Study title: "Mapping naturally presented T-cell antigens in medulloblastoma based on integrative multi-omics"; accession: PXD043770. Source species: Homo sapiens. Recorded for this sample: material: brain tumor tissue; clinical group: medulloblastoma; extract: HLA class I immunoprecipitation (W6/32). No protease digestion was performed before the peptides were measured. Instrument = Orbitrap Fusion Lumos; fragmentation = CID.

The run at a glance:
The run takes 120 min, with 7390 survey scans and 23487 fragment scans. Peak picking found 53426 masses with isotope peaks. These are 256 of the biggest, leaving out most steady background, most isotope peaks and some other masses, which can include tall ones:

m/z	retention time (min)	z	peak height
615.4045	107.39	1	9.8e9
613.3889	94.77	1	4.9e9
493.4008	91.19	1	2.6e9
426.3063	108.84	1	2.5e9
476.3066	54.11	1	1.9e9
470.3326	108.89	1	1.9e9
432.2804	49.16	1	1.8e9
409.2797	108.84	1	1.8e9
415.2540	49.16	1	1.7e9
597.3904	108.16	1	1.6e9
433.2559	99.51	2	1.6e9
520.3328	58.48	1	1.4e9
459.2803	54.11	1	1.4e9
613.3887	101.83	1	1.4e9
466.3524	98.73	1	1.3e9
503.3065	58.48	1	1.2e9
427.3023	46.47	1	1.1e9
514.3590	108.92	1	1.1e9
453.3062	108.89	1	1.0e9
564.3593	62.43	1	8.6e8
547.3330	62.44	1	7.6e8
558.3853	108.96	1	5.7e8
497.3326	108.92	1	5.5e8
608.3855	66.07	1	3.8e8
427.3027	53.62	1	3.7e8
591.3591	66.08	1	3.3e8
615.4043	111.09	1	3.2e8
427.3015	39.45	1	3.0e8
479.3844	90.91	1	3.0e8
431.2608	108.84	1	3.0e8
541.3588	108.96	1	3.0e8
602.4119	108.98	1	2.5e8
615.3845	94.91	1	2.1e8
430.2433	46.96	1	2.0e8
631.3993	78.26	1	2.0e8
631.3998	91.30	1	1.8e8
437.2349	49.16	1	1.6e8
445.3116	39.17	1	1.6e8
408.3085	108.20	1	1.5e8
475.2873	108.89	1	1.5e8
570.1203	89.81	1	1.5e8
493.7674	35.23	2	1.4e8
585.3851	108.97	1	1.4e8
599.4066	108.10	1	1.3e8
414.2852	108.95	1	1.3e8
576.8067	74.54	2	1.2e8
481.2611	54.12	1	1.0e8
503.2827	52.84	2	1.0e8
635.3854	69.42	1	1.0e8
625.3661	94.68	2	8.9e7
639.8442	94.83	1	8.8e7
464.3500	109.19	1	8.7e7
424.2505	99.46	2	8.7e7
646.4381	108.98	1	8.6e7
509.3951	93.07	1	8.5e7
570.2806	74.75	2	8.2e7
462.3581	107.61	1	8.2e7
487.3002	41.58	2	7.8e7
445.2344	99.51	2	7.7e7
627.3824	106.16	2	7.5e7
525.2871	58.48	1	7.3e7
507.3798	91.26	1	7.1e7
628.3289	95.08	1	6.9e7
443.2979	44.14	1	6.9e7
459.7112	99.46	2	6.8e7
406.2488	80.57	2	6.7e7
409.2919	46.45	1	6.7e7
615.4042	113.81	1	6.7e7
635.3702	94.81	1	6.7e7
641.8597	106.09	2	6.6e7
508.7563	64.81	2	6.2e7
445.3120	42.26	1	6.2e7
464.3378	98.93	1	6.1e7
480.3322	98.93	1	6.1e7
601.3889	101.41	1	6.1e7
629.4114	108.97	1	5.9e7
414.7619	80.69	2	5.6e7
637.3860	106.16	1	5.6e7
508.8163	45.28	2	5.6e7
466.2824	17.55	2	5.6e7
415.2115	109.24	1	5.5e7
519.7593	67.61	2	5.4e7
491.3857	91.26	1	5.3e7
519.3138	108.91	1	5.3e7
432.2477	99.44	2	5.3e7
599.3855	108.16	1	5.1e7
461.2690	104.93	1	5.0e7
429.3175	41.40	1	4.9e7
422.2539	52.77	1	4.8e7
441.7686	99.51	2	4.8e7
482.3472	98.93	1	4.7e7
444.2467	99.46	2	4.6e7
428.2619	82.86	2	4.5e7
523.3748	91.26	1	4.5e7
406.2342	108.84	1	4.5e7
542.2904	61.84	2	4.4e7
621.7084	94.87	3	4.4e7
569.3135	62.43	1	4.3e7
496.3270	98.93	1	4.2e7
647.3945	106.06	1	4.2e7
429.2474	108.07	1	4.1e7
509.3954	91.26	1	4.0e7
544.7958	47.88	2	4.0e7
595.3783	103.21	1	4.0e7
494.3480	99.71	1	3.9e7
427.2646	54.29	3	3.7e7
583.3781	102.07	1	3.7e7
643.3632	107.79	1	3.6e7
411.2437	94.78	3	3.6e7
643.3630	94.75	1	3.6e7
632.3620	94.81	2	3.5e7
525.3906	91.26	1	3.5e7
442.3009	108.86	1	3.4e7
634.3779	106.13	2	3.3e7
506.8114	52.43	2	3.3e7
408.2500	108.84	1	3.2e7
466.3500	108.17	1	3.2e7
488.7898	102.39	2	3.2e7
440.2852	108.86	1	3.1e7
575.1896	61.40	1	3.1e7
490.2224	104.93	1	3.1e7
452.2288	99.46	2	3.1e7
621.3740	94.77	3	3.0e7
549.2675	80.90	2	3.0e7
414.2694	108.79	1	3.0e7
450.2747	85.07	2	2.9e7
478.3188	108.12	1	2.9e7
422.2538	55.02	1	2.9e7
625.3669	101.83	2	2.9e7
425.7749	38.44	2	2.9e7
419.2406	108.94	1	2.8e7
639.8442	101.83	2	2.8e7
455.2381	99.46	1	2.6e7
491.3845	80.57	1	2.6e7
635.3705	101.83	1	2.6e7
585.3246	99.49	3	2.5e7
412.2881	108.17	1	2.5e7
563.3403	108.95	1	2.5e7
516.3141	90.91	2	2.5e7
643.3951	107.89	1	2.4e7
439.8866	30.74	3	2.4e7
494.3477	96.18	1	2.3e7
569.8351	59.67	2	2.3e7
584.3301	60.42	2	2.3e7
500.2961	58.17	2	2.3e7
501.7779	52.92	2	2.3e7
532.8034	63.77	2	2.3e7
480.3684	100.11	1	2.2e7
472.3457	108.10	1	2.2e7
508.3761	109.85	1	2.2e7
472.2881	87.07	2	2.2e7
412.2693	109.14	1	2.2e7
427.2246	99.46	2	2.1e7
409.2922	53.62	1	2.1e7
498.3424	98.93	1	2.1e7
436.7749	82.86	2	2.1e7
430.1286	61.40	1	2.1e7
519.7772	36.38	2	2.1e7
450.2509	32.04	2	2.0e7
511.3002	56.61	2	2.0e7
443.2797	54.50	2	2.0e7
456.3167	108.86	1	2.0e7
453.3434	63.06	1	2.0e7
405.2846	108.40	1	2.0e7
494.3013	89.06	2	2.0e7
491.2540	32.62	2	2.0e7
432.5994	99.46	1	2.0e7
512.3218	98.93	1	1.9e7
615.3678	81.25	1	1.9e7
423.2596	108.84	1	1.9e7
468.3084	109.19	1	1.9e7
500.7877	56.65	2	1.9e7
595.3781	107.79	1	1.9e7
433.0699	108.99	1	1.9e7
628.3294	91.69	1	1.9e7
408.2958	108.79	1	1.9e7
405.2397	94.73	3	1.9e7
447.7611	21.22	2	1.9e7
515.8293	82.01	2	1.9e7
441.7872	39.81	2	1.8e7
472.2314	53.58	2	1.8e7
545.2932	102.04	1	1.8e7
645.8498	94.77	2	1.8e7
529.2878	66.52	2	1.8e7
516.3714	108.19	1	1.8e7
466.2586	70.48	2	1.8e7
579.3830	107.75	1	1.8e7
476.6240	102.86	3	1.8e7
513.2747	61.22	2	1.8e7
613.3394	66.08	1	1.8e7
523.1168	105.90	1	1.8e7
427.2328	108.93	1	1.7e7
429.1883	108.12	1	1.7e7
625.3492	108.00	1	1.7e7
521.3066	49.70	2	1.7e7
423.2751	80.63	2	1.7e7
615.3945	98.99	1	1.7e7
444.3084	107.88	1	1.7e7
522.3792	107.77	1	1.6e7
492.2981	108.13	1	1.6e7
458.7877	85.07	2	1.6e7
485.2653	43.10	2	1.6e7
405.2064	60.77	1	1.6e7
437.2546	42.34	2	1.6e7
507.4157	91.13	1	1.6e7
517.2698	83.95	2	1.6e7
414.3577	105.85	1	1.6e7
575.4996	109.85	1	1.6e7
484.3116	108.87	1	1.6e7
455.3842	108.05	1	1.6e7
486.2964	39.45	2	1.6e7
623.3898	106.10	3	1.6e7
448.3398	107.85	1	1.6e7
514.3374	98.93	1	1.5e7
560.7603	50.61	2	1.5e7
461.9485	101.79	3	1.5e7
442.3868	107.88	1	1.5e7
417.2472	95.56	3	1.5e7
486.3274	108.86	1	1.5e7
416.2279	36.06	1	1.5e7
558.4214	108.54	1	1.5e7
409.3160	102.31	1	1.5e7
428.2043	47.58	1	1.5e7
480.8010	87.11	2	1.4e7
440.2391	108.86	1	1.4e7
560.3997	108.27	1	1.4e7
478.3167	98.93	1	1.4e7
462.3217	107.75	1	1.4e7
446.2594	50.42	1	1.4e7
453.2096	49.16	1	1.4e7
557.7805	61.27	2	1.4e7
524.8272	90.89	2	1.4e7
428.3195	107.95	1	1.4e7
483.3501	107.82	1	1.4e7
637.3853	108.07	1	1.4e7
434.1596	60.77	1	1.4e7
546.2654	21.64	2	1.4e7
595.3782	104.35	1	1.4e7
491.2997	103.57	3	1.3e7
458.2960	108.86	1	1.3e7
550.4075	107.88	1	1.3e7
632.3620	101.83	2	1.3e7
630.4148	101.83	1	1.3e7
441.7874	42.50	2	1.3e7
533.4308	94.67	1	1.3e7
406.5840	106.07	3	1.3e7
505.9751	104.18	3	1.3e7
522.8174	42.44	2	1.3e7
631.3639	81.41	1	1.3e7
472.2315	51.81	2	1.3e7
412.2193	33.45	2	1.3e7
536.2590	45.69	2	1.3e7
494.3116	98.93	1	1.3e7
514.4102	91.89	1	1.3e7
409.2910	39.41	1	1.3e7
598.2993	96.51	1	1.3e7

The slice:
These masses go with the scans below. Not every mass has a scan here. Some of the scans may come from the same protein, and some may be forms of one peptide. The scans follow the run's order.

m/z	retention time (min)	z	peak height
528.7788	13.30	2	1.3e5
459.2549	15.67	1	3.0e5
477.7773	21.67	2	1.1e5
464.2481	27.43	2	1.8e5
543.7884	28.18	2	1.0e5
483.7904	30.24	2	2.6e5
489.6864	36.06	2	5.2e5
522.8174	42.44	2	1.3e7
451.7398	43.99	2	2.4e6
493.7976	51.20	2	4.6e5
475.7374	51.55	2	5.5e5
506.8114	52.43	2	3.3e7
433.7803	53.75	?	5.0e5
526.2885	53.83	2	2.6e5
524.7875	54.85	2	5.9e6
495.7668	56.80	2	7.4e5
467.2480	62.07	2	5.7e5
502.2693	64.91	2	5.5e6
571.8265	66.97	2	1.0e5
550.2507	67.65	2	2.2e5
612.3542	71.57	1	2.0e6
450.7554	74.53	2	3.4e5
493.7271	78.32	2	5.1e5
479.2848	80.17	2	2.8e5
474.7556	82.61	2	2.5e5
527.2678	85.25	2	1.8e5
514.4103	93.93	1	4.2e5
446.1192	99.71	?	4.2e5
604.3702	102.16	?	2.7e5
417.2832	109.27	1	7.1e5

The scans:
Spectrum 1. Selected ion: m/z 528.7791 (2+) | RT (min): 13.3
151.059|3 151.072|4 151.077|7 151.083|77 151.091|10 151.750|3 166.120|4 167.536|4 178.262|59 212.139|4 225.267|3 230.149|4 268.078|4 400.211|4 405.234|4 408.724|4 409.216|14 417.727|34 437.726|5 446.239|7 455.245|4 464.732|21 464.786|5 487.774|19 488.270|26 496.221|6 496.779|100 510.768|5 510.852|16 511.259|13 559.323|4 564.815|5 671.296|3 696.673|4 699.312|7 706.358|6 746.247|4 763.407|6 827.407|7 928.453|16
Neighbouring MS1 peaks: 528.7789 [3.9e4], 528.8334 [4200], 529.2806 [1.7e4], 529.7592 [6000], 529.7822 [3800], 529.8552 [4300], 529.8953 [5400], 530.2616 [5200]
Peptide: KTKSNM[+15.9949]KGF
How sure: very high, 99%
Lower-ranked matches: n/a
From: Casein kinase I isoform alpha (CSNK1A1, P48729)
Interpreted peaks:
b(2)-18: 212.139
b(2): 230.149
b(7)-18^2: 408.724
b(7)-17^2: 409.216
b(7)^2: 417.727
b(8)-17^2: 437.726
b(8)^2: 446.239
y(8)^2: 464.732
precursor-64^2: 496.779
b(5): 559.323
y(6): 699.312
b(6): 706.358
y(7)-64: 763.407
y(7): 827.407
y(8): 928.453

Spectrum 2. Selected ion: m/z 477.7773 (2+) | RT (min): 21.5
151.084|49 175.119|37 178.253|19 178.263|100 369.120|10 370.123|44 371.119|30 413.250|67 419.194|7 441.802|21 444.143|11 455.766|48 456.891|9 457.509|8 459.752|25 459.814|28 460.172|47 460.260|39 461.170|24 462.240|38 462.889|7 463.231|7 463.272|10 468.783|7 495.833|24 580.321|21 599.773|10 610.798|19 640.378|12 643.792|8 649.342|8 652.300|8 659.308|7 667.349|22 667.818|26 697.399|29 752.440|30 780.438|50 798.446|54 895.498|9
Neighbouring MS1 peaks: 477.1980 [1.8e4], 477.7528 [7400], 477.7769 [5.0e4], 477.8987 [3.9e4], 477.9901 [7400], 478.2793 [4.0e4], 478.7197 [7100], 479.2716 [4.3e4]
Peptide: RTGPPASIR
How sure: very high, 99%
Lower-ranked matches: n/a
From: Microtubule cross-linking factor 3 (MTCL3, Q5TF21)
Interpreted peaks:
y(1): 175.119
b(6): 580.321
y(6): 640.378
b(7)-18: 649.342
b(7): 667.349
y(7): 697.399
a(8): 752.440
b(8): 780.438
y(8): 798.446

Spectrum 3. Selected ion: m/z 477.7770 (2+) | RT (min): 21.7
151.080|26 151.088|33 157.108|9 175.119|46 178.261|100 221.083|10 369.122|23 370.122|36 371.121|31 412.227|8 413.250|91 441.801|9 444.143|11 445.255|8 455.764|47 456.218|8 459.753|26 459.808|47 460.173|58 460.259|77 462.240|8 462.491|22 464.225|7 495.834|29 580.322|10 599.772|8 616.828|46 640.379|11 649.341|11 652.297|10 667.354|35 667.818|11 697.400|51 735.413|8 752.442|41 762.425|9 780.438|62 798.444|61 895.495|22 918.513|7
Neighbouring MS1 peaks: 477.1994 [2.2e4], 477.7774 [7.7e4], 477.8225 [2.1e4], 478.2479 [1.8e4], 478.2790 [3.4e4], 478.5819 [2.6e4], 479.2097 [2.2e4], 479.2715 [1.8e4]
The same precursor as scan 2 and at about the same time. Shared peaks include scan 2's b(6), b(7), b(8), y(1), y(6), y(7) and y(8).
Peptide: RTGPPASIR
How sure: very high, 99%
Lower-ranked matches: n/a
From: Microtubule cross-linking factor 3 (MTCL3, Q5TF21)
Interpreted peaks:
y(1)-18: 157.108
y(1): 175.119
b(4): 412.227
b(6): 580.322
y(6): 640.379
b(7)-18: 649.341
b(7): 667.354
y(7): 697.400
a(8): 752.442
b(8)-18: 762.425
b(8): 780.438
y(8): 798.444

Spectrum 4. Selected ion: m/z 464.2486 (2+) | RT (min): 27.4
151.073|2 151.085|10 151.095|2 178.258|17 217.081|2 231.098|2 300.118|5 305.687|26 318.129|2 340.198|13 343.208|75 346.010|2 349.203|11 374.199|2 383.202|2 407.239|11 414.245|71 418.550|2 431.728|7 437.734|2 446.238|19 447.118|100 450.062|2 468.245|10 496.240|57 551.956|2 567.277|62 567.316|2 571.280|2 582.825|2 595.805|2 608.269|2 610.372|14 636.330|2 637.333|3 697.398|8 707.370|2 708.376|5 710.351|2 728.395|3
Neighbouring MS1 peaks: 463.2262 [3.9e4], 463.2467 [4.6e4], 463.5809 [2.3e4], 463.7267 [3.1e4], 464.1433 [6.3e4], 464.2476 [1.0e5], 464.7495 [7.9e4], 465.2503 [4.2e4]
Peptide: ETSPVAPRA
How sure: very high, 98%
Lower-ranked matches: n/a
From: Rap guanine nucleotide exchange factor 2 (RAPGEF2, Q9Y4G8)
Interpreted peaks:
b(2): 231.098
b(3)-18: 300.118
y(6)^2: 305.687
b(3): 318.129
y(7)-18^2: 340.198
y(3): 343.208
y(7)^2: 349.203
y(4): 414.245
b(5)-18: 496.240
b(6)-18: 567.277
y(6): 610.372
y(7): 697.398

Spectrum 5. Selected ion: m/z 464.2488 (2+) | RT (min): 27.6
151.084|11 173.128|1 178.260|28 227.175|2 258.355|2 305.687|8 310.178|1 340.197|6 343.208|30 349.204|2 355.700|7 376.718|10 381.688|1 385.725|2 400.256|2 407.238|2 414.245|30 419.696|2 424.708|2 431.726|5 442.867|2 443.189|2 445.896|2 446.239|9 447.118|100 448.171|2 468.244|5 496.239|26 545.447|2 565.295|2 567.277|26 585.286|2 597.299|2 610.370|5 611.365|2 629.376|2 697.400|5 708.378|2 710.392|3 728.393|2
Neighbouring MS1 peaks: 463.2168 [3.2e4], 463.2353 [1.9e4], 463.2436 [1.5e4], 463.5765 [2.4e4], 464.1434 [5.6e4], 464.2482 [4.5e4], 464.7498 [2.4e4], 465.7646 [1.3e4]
The same precursor as scan 4 and at about the same time. Shared peaks include that scan's y(3), y(4), y(6), y(6)^2, y(7) and y(7)^2.
Peptide: ETSPVAPRA
How sure: very high, 98%
Lower-ranked matches: n/a
From: Rap guanine nucleotide exchange factor 2 (RAPGEF2, Q9Y4G8)
Interpreted peaks:
y(6)^2: 305.687
y(7)-18^2: 340.197
y(3): 343.208
y(7)^2: 349.204
y(4): 414.245
b(5)-18: 496.239
b(6)-18: 567.277
b(6): 585.286
y(6): 610.370
y(7): 697.400

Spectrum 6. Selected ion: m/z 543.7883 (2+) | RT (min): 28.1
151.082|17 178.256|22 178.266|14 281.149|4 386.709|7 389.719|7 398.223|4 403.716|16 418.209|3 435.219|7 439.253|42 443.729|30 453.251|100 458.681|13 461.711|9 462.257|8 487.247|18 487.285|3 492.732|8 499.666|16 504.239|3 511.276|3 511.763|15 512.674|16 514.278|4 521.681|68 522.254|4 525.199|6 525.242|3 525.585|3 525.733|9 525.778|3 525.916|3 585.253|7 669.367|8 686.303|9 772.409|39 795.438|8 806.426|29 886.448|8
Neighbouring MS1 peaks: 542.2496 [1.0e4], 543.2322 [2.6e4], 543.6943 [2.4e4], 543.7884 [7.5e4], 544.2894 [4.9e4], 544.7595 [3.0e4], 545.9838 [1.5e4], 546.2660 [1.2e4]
Peptide: ISNPTRHVY
How sure: very high, 99%
Lower-ranked matches: n/a
From: Transducin-like enhancer protein 1 (TLE1, Q04724) (or a close relative)
Interpreted peaks:
y(2): 281.149
y(6)^2: 386.709
b(7)^2: 403.716
y(3): 418.209
y(7)-17^2: 435.219
y(7)^2: 443.729
b(8)^2: 453.251
y(8)^2: 487.247
b(6): 669.367
y(6): 772.409
b(7): 806.426
y(7): 886.448

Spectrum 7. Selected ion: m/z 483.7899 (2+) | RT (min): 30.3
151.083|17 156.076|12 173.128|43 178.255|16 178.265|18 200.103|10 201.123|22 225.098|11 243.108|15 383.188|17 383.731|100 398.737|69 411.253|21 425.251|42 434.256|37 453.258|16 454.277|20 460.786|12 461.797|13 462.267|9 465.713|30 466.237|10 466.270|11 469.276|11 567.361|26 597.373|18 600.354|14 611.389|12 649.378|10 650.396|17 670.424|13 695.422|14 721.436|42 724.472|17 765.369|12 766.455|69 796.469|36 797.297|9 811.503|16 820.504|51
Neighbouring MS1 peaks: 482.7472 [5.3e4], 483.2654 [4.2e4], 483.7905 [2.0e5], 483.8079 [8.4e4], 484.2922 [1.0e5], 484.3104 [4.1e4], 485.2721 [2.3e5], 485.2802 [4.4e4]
Peptide: AVAQKLLSH
How sure: very high, 99%
Lower-ranked matches: n/a
From: Protein GREB1 (GREB1, Q4ZG55)
Interpreted peaks:
y(1): 156.076
y(2)-18: 225.098
y(2): 243.108
y(7)^2: 398.737
y(4): 469.276
y(5): 597.373
b(6): 611.389
b(7): 724.472
y(7): 796.469
b(8): 811.503
Probable second peptide in the scan: TVRPPVAVK (2+, m/z 483.81): b(2) 201.123, b(4) 454.277, b(6) 650.396, b(7) 721.436, b(8) 820.504

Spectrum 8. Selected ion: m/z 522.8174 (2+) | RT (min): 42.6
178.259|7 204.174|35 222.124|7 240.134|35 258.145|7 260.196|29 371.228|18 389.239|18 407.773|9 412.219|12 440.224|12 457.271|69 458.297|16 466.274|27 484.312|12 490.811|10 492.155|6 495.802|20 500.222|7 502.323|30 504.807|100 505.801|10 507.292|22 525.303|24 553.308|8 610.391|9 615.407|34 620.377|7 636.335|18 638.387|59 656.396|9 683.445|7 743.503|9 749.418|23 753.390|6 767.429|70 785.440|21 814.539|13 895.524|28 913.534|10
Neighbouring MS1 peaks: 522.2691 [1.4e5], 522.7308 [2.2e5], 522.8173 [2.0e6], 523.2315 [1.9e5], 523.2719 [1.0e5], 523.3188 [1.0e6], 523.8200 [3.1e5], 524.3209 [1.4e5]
Peptide: ETAKLIEKL
How sure: very high, 99%
Lower-ranked matches: n/a
From: Elongation factor 2 (EEF2, P13639)
Interpreted peaks:
internal EK-18: 240.134
internal EK: 258.145
y(2): 260.196
y(3)-18: 371.228
y(3): 389.239
y(7)^2: 407.773
b(4)-18: 412.219
b(8)^2: 457.271
y(8)^2: 458.297
y(4)-18: 484.312
y(4): 502.323
b(5)-18: 525.303
y(5): 615.407
b(6)-18: 638.387
b(6): 656.396
y(6): 743.503
b(7)-18: 767.429
b(7): 785.440
y(7): 814.539
b(8)-18: 895.524
b(8): 913.534

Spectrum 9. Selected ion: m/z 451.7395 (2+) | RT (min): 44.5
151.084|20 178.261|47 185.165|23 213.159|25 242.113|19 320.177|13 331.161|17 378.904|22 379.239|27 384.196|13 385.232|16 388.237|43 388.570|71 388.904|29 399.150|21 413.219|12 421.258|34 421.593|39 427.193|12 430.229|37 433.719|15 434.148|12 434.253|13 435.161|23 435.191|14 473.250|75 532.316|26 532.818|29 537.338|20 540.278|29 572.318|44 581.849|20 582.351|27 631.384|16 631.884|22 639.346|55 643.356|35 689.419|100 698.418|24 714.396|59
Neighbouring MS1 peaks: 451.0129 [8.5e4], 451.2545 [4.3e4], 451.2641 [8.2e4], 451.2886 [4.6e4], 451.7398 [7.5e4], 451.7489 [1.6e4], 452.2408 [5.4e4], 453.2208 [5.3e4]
Peptide: STAAVFHAV
How sure: very high, 99%
Lower-ranked matches: n/a
From: Poly(rC)-binding protein 4 (PCBP4, P57723)
Interpreted peaks:
b(3)-18: 242.113
b(4): 331.161
b(8)-18^2: 384.196
b(5): 430.229
y(4): 473.250
y(5): 572.318
y(6): 643.356
y(7): 714.396

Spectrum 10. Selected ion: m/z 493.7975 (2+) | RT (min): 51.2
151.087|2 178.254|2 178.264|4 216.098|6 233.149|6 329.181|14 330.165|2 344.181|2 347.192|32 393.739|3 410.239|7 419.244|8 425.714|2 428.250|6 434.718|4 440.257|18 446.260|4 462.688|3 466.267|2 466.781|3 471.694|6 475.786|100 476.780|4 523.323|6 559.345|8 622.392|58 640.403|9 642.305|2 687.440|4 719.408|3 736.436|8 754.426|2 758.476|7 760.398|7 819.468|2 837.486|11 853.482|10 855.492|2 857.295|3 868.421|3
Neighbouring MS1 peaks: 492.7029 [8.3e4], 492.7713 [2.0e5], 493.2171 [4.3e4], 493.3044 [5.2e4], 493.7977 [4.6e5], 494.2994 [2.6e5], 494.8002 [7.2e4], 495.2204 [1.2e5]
Peptide: EVAKLVNTL
How sure: very high, 99%
Lower-ranked matches: n/a
From: Pogo transposable element with ZNF domain (POGZ, Q7Z3K3)
Interpreted peaks:
internal NT: 216.098
y(2): 233.149
y(3)-18: 329.181
y(3)-17: 330.165
y(3): 347.192
b(4)-18: 410.239
b(8)-18^2: 419.244
b(4): 428.250
y(4): 446.260
b(5)-18: 523.323
y(5): 559.345
b(6)-18: 622.392
b(6): 640.403
y(6): 687.440
b(7)-18: 736.436
y(7): 758.476
b(8)-18: 837.486
b(8): 855.492

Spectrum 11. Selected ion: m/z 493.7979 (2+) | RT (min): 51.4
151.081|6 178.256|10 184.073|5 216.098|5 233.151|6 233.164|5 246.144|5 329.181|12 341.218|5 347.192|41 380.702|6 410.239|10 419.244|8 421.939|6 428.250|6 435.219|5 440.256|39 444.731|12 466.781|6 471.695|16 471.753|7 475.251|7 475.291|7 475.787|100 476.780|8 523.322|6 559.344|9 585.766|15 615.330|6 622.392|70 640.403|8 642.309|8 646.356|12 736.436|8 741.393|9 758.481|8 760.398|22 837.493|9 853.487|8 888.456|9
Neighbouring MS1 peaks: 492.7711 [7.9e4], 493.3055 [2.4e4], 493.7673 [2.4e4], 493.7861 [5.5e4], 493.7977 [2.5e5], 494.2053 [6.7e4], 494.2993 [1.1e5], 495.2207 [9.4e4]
The same precursor as scan 10 and at about the same time. Shared peaks include scan 10's b(4), b(6), y(2), y(3), y(5) and y(7).
Peptide: EVAKLVNTL
How sure: very high, 98%
Lower-ranked matches: n/a
From: Pogo transposable element with ZNF domain (POGZ, Q7Z3K3)
Interpreted peaks:
y(2): 233.151
y(3)-18: 329.181
y(3): 347.192
b(4)-18: 410.239
b(8)-18^2: 419.244
b(4): 428.250
b(5)-18: 523.322
y(5): 559.344
b(6)-18: 622.392
b(6): 640.403
b(7)-18: 736.436
y(7): 758.481

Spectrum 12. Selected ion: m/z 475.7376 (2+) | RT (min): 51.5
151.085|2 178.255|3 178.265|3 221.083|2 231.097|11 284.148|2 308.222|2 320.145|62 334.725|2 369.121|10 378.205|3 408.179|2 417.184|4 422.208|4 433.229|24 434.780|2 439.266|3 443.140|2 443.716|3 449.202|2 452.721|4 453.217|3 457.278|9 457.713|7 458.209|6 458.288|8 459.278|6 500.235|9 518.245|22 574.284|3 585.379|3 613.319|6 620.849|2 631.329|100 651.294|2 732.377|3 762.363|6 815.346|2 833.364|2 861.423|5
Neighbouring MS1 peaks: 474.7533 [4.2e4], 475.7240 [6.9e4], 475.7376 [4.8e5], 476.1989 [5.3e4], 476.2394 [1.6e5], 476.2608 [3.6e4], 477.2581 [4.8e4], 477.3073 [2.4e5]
Peptide: DTSTIITEA
How sure: very high, 99%
Lower-ranked matches: n/a
From: Microtubule cross-linking factor 3 (MTCL3, Q5TF21)
Interpreted peaks:
internal TE: 231.097
y(3): 320.145
y(4): 433.229
b(5)-18: 500.235
b(5): 518.245
b(6)-18: 613.319
b(6): 631.329
b(7): 732.377
b(8): 861.423

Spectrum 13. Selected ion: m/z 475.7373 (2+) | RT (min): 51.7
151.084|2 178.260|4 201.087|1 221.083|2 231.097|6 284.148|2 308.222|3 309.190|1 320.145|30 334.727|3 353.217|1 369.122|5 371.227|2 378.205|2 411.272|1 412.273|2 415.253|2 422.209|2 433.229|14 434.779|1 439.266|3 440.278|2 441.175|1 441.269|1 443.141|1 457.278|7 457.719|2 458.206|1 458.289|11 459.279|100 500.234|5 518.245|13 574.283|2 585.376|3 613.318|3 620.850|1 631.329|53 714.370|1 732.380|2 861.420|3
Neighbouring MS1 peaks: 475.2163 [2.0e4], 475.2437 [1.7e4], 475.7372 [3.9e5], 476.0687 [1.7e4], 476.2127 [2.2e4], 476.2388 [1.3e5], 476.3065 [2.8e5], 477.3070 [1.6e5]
Same precursor as scan 12 and at about the same time. Shared peaks include scan 12's b(5), b(6), b(7), b(8), y(3) and y(4).
Peptide: DTSTIITEA
How sure: very high, 99%
Lower-ranked matches: n/a
From: Microtubule cross-linking factor 3 (MTCL3, Q5TF21)
Interpreted peaks:
y(2)-18: 201.087
internal TE: 231.097
y(3): 320.145
internal STII: 415.253
y(4): 433.229
b(5)-18: 500.234
b(5): 518.245
b(6)-18: 613.318
b(6): 631.329
b(7)-18: 714.370
b(7): 732.380
b(8): 861.420

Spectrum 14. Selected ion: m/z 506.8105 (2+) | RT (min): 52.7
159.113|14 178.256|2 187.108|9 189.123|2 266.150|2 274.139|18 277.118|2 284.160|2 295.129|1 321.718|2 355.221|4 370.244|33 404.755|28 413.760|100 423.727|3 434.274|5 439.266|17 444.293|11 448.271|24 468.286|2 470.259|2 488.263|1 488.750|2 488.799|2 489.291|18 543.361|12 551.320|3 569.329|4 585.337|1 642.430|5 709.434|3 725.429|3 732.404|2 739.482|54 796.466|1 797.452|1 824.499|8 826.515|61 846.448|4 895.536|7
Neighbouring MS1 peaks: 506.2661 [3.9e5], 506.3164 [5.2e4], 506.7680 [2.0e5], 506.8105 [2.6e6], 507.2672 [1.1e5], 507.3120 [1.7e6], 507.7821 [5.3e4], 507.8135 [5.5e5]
Peptide: SVSPVVRVAV
How sure: very high, 99%
Lower-ranked matches: n/a
From: Elongation factor 2 (EEF2, P13639)
Interpreted peaks:
a(2): 159.113
b(2): 187.108
y(2): 189.123
internal VSP-18: 266.150
b(3): 274.139
internal VSP: 284.160
y(6)^2: 321.718
y(7)^2: 370.244
y(8)-18^2: 404.755
y(8)^2: 413.760
b(9)-18^2: 439.266
y(4): 444.293
b(9)^2: 448.271
b(5): 470.259
y(5): 543.361
b(6)-18: 551.320
b(6): 569.329
y(6): 642.430
b(7): 725.429
y(7): 739.482
b(8): 824.499
y(8): 826.515
b(9): 895.536

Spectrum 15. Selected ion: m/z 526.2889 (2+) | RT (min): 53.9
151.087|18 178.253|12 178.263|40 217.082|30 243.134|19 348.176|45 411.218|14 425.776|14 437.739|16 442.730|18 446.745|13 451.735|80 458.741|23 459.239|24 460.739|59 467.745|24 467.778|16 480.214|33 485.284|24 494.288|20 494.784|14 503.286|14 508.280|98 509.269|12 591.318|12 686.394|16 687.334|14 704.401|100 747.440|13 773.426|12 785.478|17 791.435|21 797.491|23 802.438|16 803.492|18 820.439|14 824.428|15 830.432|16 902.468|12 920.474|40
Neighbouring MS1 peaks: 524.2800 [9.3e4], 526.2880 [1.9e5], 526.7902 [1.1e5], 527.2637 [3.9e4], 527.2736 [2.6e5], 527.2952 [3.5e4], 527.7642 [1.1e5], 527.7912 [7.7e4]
Peptide: M[+15.9949]TTKLISEL
How sure: very high, 99%
Lower-ranked matches: n/a
From: Telomere-associated protein RIF1 (RIF1, Q5UIP0)
Interpreted peaks:
internal SE: 217.082
y(2)-18: 243.134
y(3): 348.176
b(8)-18^2: 451.735
b(8)^2: 460.739
precursor-64^2: 494.288
b(5): 591.318
b(6)-18: 686.394
b(6): 704.401
b(7)-18: 773.426
y(7)-18: 785.478
b(7): 791.435
y(7): 803.492
b(8)-18: 902.468
b(8): 920.474

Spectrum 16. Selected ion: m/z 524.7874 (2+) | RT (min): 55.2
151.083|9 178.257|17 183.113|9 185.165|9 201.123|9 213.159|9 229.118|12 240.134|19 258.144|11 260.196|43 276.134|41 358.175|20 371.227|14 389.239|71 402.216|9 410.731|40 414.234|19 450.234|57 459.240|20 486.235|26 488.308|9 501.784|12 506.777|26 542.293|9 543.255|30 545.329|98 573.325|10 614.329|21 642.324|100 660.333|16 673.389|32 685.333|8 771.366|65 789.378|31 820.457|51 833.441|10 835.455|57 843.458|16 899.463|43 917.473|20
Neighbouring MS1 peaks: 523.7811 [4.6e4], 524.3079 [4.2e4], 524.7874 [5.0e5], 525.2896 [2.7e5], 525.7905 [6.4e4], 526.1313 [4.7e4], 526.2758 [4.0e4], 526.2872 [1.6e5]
Peptide: EVFQGVEKL
How sure: very high, 99%
Lower-ranked matches: n/a
From: Zinc finger and BTB domain-containing protein 12 (ZBTB12, Q9Y330)
Interpreted peaks:
a(2): 201.123
b(2): 229.118
internal EK-18: 240.134
internal EK: 258.144
y(2): 260.196
internal FQ: 276.134
b(3)-18: 358.175
y(3)-18: 371.227
y(3): 389.239
y(7)-17^2: 402.216
y(7)^2: 410.731
internal GVEK: 414.234
b(8)-18^2: 450.234
b(8)^2: 459.240
b(4)-18: 486.235
y(4): 488.308
b(5)-18: 543.255
y(5): 545.329
b(6)-18: 642.324
b(6): 660.333
y(6): 673.389
b(7)-18: 771.366
b(7): 789.378
y(7): 820.457
b(8)-18: 899.463
b(8): 917.473

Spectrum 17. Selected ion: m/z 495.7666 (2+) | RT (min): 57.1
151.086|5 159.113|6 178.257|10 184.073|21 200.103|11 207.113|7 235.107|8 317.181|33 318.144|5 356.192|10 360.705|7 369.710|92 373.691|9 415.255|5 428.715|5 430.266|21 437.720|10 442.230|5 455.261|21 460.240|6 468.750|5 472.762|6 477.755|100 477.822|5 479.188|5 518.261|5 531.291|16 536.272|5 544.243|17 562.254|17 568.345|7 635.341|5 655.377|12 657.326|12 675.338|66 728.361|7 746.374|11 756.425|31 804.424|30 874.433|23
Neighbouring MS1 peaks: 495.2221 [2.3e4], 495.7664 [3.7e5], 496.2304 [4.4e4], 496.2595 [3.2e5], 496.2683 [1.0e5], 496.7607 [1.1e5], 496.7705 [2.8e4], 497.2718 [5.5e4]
Peptide: FSTSLVHSI
How sure: very high, 99%
Lower-ranked matches: n/a
From: A-kinase anchor protein 11 (AKAP11, Q9UKA4)
Interpreted peaks:
a(2): 207.113
b(2): 235.107
b(3)-18: 318.144
y(3): 356.192
y(7)-18^2: 369.710
y(4): 455.261
b(5)-18: 518.261
b(5): 536.272
y(5): 568.345
b(6): 635.341
y(6): 655.377
y(7): 756.425

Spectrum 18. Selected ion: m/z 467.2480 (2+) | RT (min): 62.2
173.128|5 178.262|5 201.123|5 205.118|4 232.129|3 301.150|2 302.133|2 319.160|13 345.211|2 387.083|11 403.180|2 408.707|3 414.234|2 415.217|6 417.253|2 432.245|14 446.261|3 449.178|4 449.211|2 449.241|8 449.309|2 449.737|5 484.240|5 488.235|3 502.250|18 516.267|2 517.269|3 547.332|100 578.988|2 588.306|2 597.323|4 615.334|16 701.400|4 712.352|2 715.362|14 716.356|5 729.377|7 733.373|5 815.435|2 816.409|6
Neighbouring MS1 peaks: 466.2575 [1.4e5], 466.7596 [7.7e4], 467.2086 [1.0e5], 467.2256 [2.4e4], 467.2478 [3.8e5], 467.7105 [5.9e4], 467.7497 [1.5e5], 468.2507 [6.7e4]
Peptide: TVSDVLNSV
How sure: very high, 99%
Lower-ranked matches: n/a
From: Conserved oligomeric Golgi complex subunit 2 (COG2, Q14746)
Interpreted peaks:
a(2): 173.128
b(2): 201.123
y(2): 205.118
y(3)-18: 301.150
y(3)-17: 302.133
y(3): 319.160
b(4): 403.180
y(4)-18: 414.234
y(4)-17: 415.217
y(4): 432.245
b(5)-18: 484.240
b(5): 502.250
b(6)-18: 597.323
b(6): 615.334
b(7)-17: 712.352
y(7)-18: 715.362
b(7): 729.377
y(7): 733.373
b(8): 816.409

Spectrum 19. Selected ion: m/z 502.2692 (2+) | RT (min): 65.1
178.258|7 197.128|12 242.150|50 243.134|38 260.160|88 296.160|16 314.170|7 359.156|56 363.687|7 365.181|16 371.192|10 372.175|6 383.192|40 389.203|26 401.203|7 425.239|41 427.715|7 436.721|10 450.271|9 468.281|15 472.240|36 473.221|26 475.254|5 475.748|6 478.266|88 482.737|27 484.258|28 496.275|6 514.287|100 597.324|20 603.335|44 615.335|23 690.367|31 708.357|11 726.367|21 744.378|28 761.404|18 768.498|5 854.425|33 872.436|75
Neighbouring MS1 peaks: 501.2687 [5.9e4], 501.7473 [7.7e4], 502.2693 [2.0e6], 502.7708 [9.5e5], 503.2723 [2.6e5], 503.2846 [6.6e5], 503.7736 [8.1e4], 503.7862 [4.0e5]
Peptide: EIASITEQL
How sure: very high, 99%
Lower-ranked matches: n/a
From: Telomere-associated protein RIF1 (RIF1, Q5UIP0)
Interpreted peaks:
y(2)-18: 242.150
b(2): 243.134
y(2): 260.160
b(3)-18: 296.160
b(3): 314.170
internal TEQ: 359.156
y(3)-18: 371.192
y(3)-17: 372.175
b(4)-18: 383.192
y(3): 389.203
b(4): 401.203
y(4)-18: 472.240
y(4)-17: 473.221
b(5)-18: 496.275
b(5): 514.287
b(6)-18: 597.324
y(5): 603.335
b(6): 615.335
y(6): 690.367
b(7)-18: 726.367
b(7): 744.378
y(7): 761.404
b(8)-18: 854.425
b(8): 872.436

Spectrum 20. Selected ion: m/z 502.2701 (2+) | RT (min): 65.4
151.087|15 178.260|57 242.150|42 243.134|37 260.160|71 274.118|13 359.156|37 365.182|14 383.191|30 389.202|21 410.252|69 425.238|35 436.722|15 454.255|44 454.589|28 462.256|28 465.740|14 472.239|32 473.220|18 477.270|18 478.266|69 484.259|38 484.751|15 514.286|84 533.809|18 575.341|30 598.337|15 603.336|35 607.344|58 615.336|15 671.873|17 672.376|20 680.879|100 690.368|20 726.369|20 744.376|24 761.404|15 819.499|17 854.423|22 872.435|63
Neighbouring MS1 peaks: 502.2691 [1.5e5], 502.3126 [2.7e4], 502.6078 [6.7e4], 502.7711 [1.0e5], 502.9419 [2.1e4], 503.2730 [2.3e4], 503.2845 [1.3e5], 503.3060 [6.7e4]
Same precursor as scan 19 and at about the same time. The peaks in common include scan 19's b(6), b(7), b(8), y(2), y(3), y(5), y(6) and y(7).
Peptide: EIASITEQL
How sure: very high, 99%
Lower-ranked matches: n/a
From: Telomere-associated protein RIF1 (RIF1, Q5UIP0)
Interpreted peaks:
y(2)-18: 242.150
b(2): 243.134
y(2): 260.160
internal TEQ: 359.156
b(4)-18: 383.191
y(3): 389.202
y(4)-18: 472.239
y(4)-17: 473.220
b(5): 514.286
y(5): 603.336
b(6): 615.336
y(6): 690.368
b(7)-18: 726.369
b(7): 744.376
y(7): 761.404
b(8)-18: 854.423
b(8): 872.435

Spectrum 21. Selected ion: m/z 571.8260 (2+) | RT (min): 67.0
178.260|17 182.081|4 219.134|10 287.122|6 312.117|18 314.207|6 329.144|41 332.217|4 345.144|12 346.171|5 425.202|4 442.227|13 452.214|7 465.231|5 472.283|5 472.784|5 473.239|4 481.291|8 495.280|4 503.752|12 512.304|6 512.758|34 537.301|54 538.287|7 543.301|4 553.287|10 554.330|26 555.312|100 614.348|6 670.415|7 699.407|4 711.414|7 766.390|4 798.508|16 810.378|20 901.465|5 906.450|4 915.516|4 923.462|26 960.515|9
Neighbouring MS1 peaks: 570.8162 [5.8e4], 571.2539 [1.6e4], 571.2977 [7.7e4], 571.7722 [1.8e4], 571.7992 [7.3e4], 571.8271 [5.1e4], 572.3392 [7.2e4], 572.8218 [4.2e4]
Peptide: KLSDLLKYY
How sure: very high, 99%
Lower-ranked matches: n/a
From: Sorting nexin-6 (SNX6, Q9UNH7)
Interpreted peaks:
y(1): 182.081
y(2): 345.144
y(7)-18^2: 442.227
b(8)-18^2: 472.283
b(8)-18^2 isotope: 472.784
y(3): 473.239
b(8)^2: 481.291
b(6): 670.415
y(5): 699.407
b(7): 798.508
y(7): 901.465

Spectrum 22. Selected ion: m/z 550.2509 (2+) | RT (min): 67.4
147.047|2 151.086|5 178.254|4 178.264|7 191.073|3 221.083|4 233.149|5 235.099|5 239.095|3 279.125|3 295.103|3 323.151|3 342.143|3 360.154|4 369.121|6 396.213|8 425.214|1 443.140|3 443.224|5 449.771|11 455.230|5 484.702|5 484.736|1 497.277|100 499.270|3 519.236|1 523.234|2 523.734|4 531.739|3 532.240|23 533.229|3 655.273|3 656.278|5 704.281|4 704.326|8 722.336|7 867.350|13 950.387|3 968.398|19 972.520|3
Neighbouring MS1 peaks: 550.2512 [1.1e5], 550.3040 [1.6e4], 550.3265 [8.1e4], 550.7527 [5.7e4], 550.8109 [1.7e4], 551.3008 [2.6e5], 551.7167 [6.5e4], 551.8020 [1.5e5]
Peptide: ETFPNDYTL
How sure: very high, 99%
Lower-ranked matches: n/a
From: 1-phosphatidylinositol 4,5-bisphosphate phosphodiesterase gamma-2 (PLCG2, P16885)
Interpreted peaks:
y(2): 233.149
b(3)-18: 360.154
y(3): 396.213
b(6): 704.281
y(6)-18: 704.326
y(6): 722.336
b(7): 867.350
b(8)-18: 950.387
b(8): 968.398

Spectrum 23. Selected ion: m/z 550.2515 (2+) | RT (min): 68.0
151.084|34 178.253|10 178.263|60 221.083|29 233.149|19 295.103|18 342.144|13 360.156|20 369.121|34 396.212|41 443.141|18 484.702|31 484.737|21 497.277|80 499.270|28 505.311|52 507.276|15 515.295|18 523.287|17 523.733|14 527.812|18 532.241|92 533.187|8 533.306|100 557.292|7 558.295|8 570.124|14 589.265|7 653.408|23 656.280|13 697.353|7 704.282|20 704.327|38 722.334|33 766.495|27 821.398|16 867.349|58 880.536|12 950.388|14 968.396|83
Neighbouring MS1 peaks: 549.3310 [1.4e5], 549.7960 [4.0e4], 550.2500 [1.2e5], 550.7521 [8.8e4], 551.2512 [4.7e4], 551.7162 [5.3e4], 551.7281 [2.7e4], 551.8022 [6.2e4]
The same precursor as scan 22. Recurring here: scan 22's b(6), b(7), b(8), y(2), y(3) and y(6).
Peptide: ETFPNDYTL
How sure: very high, 99%
Lower-ranked matches: n/a
From: 1-phosphatidylinositol 4,5-bisphosphate phosphodiesterase gamma-2 (PLCG2, P16885)
Interpreted peaks:
y(2): 233.149
b(3)-18: 360.156
y(3): 396.212
b(5): 589.265
b(6): 704.282
y(6)-18: 704.327
y(6): 722.334
b(7): 867.349
b(8)-18: 950.388
b(8): 968.396

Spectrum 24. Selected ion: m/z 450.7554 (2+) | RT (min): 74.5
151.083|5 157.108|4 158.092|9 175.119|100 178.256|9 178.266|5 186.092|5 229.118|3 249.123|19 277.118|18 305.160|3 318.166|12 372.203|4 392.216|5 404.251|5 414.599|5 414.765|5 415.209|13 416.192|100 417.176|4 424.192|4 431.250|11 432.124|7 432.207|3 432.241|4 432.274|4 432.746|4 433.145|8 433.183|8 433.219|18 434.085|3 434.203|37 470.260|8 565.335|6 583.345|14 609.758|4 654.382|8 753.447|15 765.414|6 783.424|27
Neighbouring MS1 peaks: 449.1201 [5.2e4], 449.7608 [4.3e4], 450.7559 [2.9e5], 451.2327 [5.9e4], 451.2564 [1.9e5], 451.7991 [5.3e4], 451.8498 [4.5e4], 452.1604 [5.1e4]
Peptide: ELGGIIAEV
How sure: high, 90%
Lower-ranked matches: n/a
From: Intermembrane lipid transfer protein VPS13A (VPS13A, Q96RL7)
Interpreted peaks:
y(2)-18: 229.118
y(3): 318.166
y(4): 431.250
b(5): 470.260
b(6)-18: 565.335
b(6): 583.345
b(7): 654.382
y(8)-18: 753.447
b(8)-18: 765.414
b(8): 783.424

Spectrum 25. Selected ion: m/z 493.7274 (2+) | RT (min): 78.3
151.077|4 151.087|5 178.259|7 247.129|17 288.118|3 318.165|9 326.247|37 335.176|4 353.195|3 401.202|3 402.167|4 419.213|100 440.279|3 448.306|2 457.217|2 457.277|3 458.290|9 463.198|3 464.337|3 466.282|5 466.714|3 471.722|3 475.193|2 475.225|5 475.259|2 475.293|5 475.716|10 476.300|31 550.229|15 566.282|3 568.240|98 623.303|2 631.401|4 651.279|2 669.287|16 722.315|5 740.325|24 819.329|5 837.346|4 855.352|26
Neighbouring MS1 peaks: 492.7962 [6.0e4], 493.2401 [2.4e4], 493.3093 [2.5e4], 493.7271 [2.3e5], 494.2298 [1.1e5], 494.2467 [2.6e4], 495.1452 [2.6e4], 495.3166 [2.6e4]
Peptide: ESFGFTADL
How sure: very high, 99%
Lower-ranked matches: n/a
From: Elongation factor 2 (EEF2, P13639)
Interpreted peaks:
y(2): 247.129
internal TAD: 288.118
y(3): 318.165
y(4)-18: 401.202
y(4): 419.213
b(5)-18: 550.229
y(5): 566.282
b(5): 568.240
y(6): 623.303
b(6)-18: 651.279
b(6): 669.287
b(7)-18: 722.315
b(7): 740.325
b(8)-18: 837.346
b(8): 855.352

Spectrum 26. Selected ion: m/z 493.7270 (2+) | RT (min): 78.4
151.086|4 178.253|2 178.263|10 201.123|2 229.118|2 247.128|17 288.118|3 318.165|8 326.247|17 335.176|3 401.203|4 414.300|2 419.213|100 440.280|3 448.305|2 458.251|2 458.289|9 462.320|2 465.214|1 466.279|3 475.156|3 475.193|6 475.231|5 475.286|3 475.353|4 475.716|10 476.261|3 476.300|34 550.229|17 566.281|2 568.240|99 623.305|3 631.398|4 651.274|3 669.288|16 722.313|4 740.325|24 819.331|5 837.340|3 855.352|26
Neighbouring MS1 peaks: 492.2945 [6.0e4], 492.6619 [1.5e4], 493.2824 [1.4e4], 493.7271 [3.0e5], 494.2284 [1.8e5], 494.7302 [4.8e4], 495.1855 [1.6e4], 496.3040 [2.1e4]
Same precursor as scan 25 and at about the same time. Recurring here: scan 25's b(6), b(7), b(8), y(2), y(3), y(4), y(5) and y(6).
Peptide: ESFGFTADL
How sure: very high, 99%
Lower-ranked matches: n/a
From: Elongation factor 2 (EEF2, P13639)
Interpreted peaks:
y(2)-18: 229.118
y(2): 247.128
internal TAD: 288.118
y(3): 318.165
y(4)-18: 401.203
y(4): 419.213
b(5)-18: 550.229
y(5): 566.281
b(5): 568.240
y(6): 623.305
b(6)-18: 651.274
b(6): 669.288
b(7)-18: 722.313
b(7): 740.325
b(8)-18: 837.340
b(8): 855.352

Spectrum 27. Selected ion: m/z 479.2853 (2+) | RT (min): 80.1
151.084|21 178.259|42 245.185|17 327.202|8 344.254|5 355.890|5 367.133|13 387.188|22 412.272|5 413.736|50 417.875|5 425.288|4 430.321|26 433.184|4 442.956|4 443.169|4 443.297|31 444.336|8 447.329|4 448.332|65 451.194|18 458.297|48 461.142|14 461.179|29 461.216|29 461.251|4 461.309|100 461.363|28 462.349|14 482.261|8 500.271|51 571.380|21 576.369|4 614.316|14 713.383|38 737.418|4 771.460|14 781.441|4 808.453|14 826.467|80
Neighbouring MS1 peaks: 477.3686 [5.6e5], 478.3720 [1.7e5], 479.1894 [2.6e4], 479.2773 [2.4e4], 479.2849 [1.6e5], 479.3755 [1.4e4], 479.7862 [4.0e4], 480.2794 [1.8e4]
Peptide: SVAEINVLI
How sure: very high, 99%
Lower-ranked matches: n/a
From: Zinc finger and BTB domain-containing protein 12 (ZBTB12, Q9Y330)
Interpreted peaks:
y(2): 245.185
internal INV: 327.202
y(3): 344.254
b(4): 387.188
y(4): 458.297
b(5)-18: 482.261
b(5): 500.271
y(5): 571.380
b(6): 614.316
b(7): 713.383
y(7): 771.460
b(8)-18: 808.453
b(8): 826.467

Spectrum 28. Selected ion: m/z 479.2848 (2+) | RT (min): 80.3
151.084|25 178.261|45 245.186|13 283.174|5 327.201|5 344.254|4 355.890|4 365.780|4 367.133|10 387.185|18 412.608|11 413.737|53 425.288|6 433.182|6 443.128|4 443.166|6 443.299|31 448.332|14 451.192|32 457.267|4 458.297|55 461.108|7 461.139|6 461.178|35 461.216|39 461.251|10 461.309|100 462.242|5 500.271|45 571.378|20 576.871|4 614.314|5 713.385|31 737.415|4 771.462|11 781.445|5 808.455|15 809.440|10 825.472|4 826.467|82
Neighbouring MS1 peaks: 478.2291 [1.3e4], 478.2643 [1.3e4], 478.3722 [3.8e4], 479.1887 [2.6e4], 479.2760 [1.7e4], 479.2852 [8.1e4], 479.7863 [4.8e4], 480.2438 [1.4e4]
The same precursor as scan 27 and at about the same time. Shared peaks include scan 27's b(6), b(7), b(8), y(2), y(3), y(4), y(5) and y(7).
Peptide: SVAEINVLI
How sure: very high, 99%
Lower-ranked matches: n/a
From: Zinc finger and BTB domain-containing protein 12 (ZBTB12, Q9Y330)
Interpreted peaks:
y(2): 245.186
internal INV: 327.201
y(3): 344.254
b(4): 387.185
y(4): 458.297
b(5): 500.271
y(5): 571.378
b(6): 614.314
b(7): 713.385
y(7): 771.462
b(8)-18: 808.455
b(8)-17: 809.440
b(8): 826.467

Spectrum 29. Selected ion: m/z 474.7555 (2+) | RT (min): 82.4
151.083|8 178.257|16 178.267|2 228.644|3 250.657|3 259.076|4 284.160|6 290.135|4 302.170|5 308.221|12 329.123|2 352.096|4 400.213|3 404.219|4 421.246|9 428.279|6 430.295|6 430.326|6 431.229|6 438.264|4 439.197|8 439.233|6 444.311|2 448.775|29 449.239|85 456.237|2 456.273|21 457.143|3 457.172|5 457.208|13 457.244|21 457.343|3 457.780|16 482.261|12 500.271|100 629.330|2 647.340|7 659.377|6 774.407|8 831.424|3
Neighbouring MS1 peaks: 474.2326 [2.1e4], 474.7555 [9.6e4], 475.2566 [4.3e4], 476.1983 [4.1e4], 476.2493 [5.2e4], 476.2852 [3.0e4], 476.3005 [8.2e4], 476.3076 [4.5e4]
Peptide: STIFPLDGV
How sure: very high, 99%
Lower-ranked matches: n/a
From: Germinal-center associated nuclear protein (MCM3AP, O60318)
Interpreted peaks:
b(3)-18: 284.160
y(3): 290.135
b(3): 302.170
a(4): 421.246
b(4)-18: 431.229
b(4): 449.239
y(5)-18: 482.261
y(5): 500.271
y(6)-18: 629.330
y(6): 647.340
b(6): 659.377
b(7): 774.407
b(8): 831.424

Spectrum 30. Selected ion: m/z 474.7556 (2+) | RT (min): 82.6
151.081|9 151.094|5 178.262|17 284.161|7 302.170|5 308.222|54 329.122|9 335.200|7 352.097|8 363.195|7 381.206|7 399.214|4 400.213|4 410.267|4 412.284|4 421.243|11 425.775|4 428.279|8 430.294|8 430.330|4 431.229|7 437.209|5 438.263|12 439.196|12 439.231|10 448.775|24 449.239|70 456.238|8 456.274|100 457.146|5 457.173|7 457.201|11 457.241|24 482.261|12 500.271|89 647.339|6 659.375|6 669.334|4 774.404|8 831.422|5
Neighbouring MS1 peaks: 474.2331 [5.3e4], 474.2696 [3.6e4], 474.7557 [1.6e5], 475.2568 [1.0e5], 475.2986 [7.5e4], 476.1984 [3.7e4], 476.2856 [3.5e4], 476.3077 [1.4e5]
The same precursor as scan 29 and at about the same time. Shared peaks include scan 29's b(3), b(4), b(6), b(7), b(8), y(5) and y(6).
Peptide: STIFPLDGV
How sure: very high, 99%
Lower-ranked matches: n/a
From: Germinal-center associated nuclear protein (MCM3AP, O60318)
Interpreted peaks:
b(3)-18: 284.161
b(3): 302.170
a(4): 421.243
b(4)-18: 431.229
b(4): 449.239
y(5)-18: 482.261
y(5): 500.271
y(6): 647.339
b(6): 659.375
b(7): 774.404
b(8): 831.422

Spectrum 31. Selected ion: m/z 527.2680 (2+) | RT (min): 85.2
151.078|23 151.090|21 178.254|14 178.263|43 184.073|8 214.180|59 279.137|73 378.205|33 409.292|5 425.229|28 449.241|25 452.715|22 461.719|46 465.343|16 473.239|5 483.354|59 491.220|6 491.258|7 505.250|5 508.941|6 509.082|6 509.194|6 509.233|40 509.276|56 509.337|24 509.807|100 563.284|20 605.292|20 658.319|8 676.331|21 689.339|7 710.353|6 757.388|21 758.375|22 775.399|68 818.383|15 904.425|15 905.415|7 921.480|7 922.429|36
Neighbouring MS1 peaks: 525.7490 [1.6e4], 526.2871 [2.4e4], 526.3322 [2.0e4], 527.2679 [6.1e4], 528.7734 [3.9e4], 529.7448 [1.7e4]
Peptide: ETIFNAVM[+15.9949]L
How sure: very high, 99%
Lower-ranked matches: n/a
From: G-protein coupled receptor 65 (GPR65, Q8IYL9)
Interpreted peaks:
y(2): 279.137
y(3): 378.205
y(4): 449.241
b(4)-18: 473.239
y(5): 563.284
b(5): 605.292
b(6)-18: 658.319
b(6): 676.331
y(6): 710.353
b(7)-18: 757.388
b(7)-17: 758.375
b(7): 775.399
b(8)-18: 904.425
b(8)-17: 905.415
b(8): 922.429

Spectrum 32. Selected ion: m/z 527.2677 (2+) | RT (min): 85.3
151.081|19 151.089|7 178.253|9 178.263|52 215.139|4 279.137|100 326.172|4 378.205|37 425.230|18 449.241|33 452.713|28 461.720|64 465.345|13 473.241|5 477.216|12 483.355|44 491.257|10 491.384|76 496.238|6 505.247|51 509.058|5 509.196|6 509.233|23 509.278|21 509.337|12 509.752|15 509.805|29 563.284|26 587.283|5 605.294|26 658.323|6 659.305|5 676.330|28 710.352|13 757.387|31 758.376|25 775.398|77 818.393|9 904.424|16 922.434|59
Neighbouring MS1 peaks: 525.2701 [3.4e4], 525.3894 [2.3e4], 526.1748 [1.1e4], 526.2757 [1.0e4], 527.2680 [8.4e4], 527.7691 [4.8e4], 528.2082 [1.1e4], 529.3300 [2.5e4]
Same precursor as scan 31 and at about the same time. Shared peaks include that scan's b(6), b(7), b(8), y(2), y(3), y(4), y(5) and y(6).
Peptide: ETIFNAVM[+15.9949]L
How sure: very high, 99%
Lower-ranked matches: n/a
From: G-protein coupled receptor 65 (GPR65, Q8IYL9)
Interpreted peaks:
y(2)-64: 215.139
y(2): 279.137
b(3)-18: 326.172
y(3): 378.205
y(4): 449.241
b(4)-18: 473.241
y(5): 563.284
b(5)-18: 587.283
b(5): 605.294
b(6)-18: 658.323
b(6)-17: 659.305
b(6): 676.330
y(6): 710.352
b(7)-18: 757.387
b(7)-17: 758.376
b(7): 775.398
b(8)-18: 904.424
b(8): 922.434

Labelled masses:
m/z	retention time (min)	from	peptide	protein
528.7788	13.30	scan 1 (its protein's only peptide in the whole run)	KTKSNM[+15.9949]KGF	CSNK1A1 (rests on one peptide)
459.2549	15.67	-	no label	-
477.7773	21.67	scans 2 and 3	RTGPPASIR	MTCL3
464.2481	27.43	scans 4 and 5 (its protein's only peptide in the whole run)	ETSPVAPRA	RAPGEF2 (rests on one peptide)
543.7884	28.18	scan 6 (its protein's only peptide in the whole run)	ISNPTRHVY	TLE1 (or a close relative) (rests on one peptide)
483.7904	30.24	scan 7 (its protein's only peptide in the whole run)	AVAQKLLSH	GREB1 (rests on one peptide)
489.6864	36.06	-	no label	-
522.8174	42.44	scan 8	ETAKLIEKL	EEF2
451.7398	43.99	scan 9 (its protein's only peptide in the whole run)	STAAVFHAV	PCBP4 (rests on one peptide)
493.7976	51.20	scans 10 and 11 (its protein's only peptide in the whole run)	EVAKLVNTL	POGZ (rests on one peptide)
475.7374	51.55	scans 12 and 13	DTSTIITEA	MTCL3
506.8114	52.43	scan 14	SVSPVVRVAV	EEF2
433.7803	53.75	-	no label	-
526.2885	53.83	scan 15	M[+15.9949]TTKLISEL	RIF1
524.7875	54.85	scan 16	EVFQGVEKL	ZBTB12
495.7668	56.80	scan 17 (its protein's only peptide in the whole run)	FSTSLVHSI	AKAP11 (rests on one peptide)
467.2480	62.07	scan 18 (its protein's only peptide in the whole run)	TVSDVLNSV	COG2 (rests on one peptide)
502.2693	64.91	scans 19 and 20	EIASITEQL	RIF1
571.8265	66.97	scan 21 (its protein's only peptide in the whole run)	KLSDLLKYY	SNX6 (rests on one peptide)
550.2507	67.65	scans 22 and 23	ETFPNDYTL	PLCG2
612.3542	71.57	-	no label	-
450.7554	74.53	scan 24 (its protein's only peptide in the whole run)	ELGGIIAEV	VPS13A (rests on one peptide)
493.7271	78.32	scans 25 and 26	ESFGFTADL	EEF2
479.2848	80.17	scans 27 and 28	SVAEINVLI	ZBTB12
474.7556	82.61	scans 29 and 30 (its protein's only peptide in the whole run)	STIFPLDGV	MCM3AP (rests on one peptide)
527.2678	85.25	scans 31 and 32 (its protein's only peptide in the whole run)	ETIFNAVM[+15.9949]L	GPR65 (rests on one peptide)
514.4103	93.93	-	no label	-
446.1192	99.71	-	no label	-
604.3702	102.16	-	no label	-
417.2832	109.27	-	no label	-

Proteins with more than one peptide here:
- Scans 2, 3, 12 and 13: 2 peptides of Microtubule cross-linking factor 3 (MTCL3, Q5TF21). These scans cover residues 88-96 and 835-843 of its 947 residues.
- Scans 8, 14, 25 and 26: 3 peptides of Elongation factor 2 (EEF2, P13639). These scans cover residues 311-319, 500-509 and 792-800 of its 858 residues.
- Scans 15, 19 and 20: 2 peptides of Telomere-associated protein RIF1 (RIF1, Q5UIP0). These scans cover residues 220-237 of its 2472 residues.
- Scans 16, 27 and 28: 2 peptides of Zinc finger and BTB domain-containing protein 12 (ZBTB12, Q9Y330). These scans cover residues 340-348 and 450-458 of its 459 residues.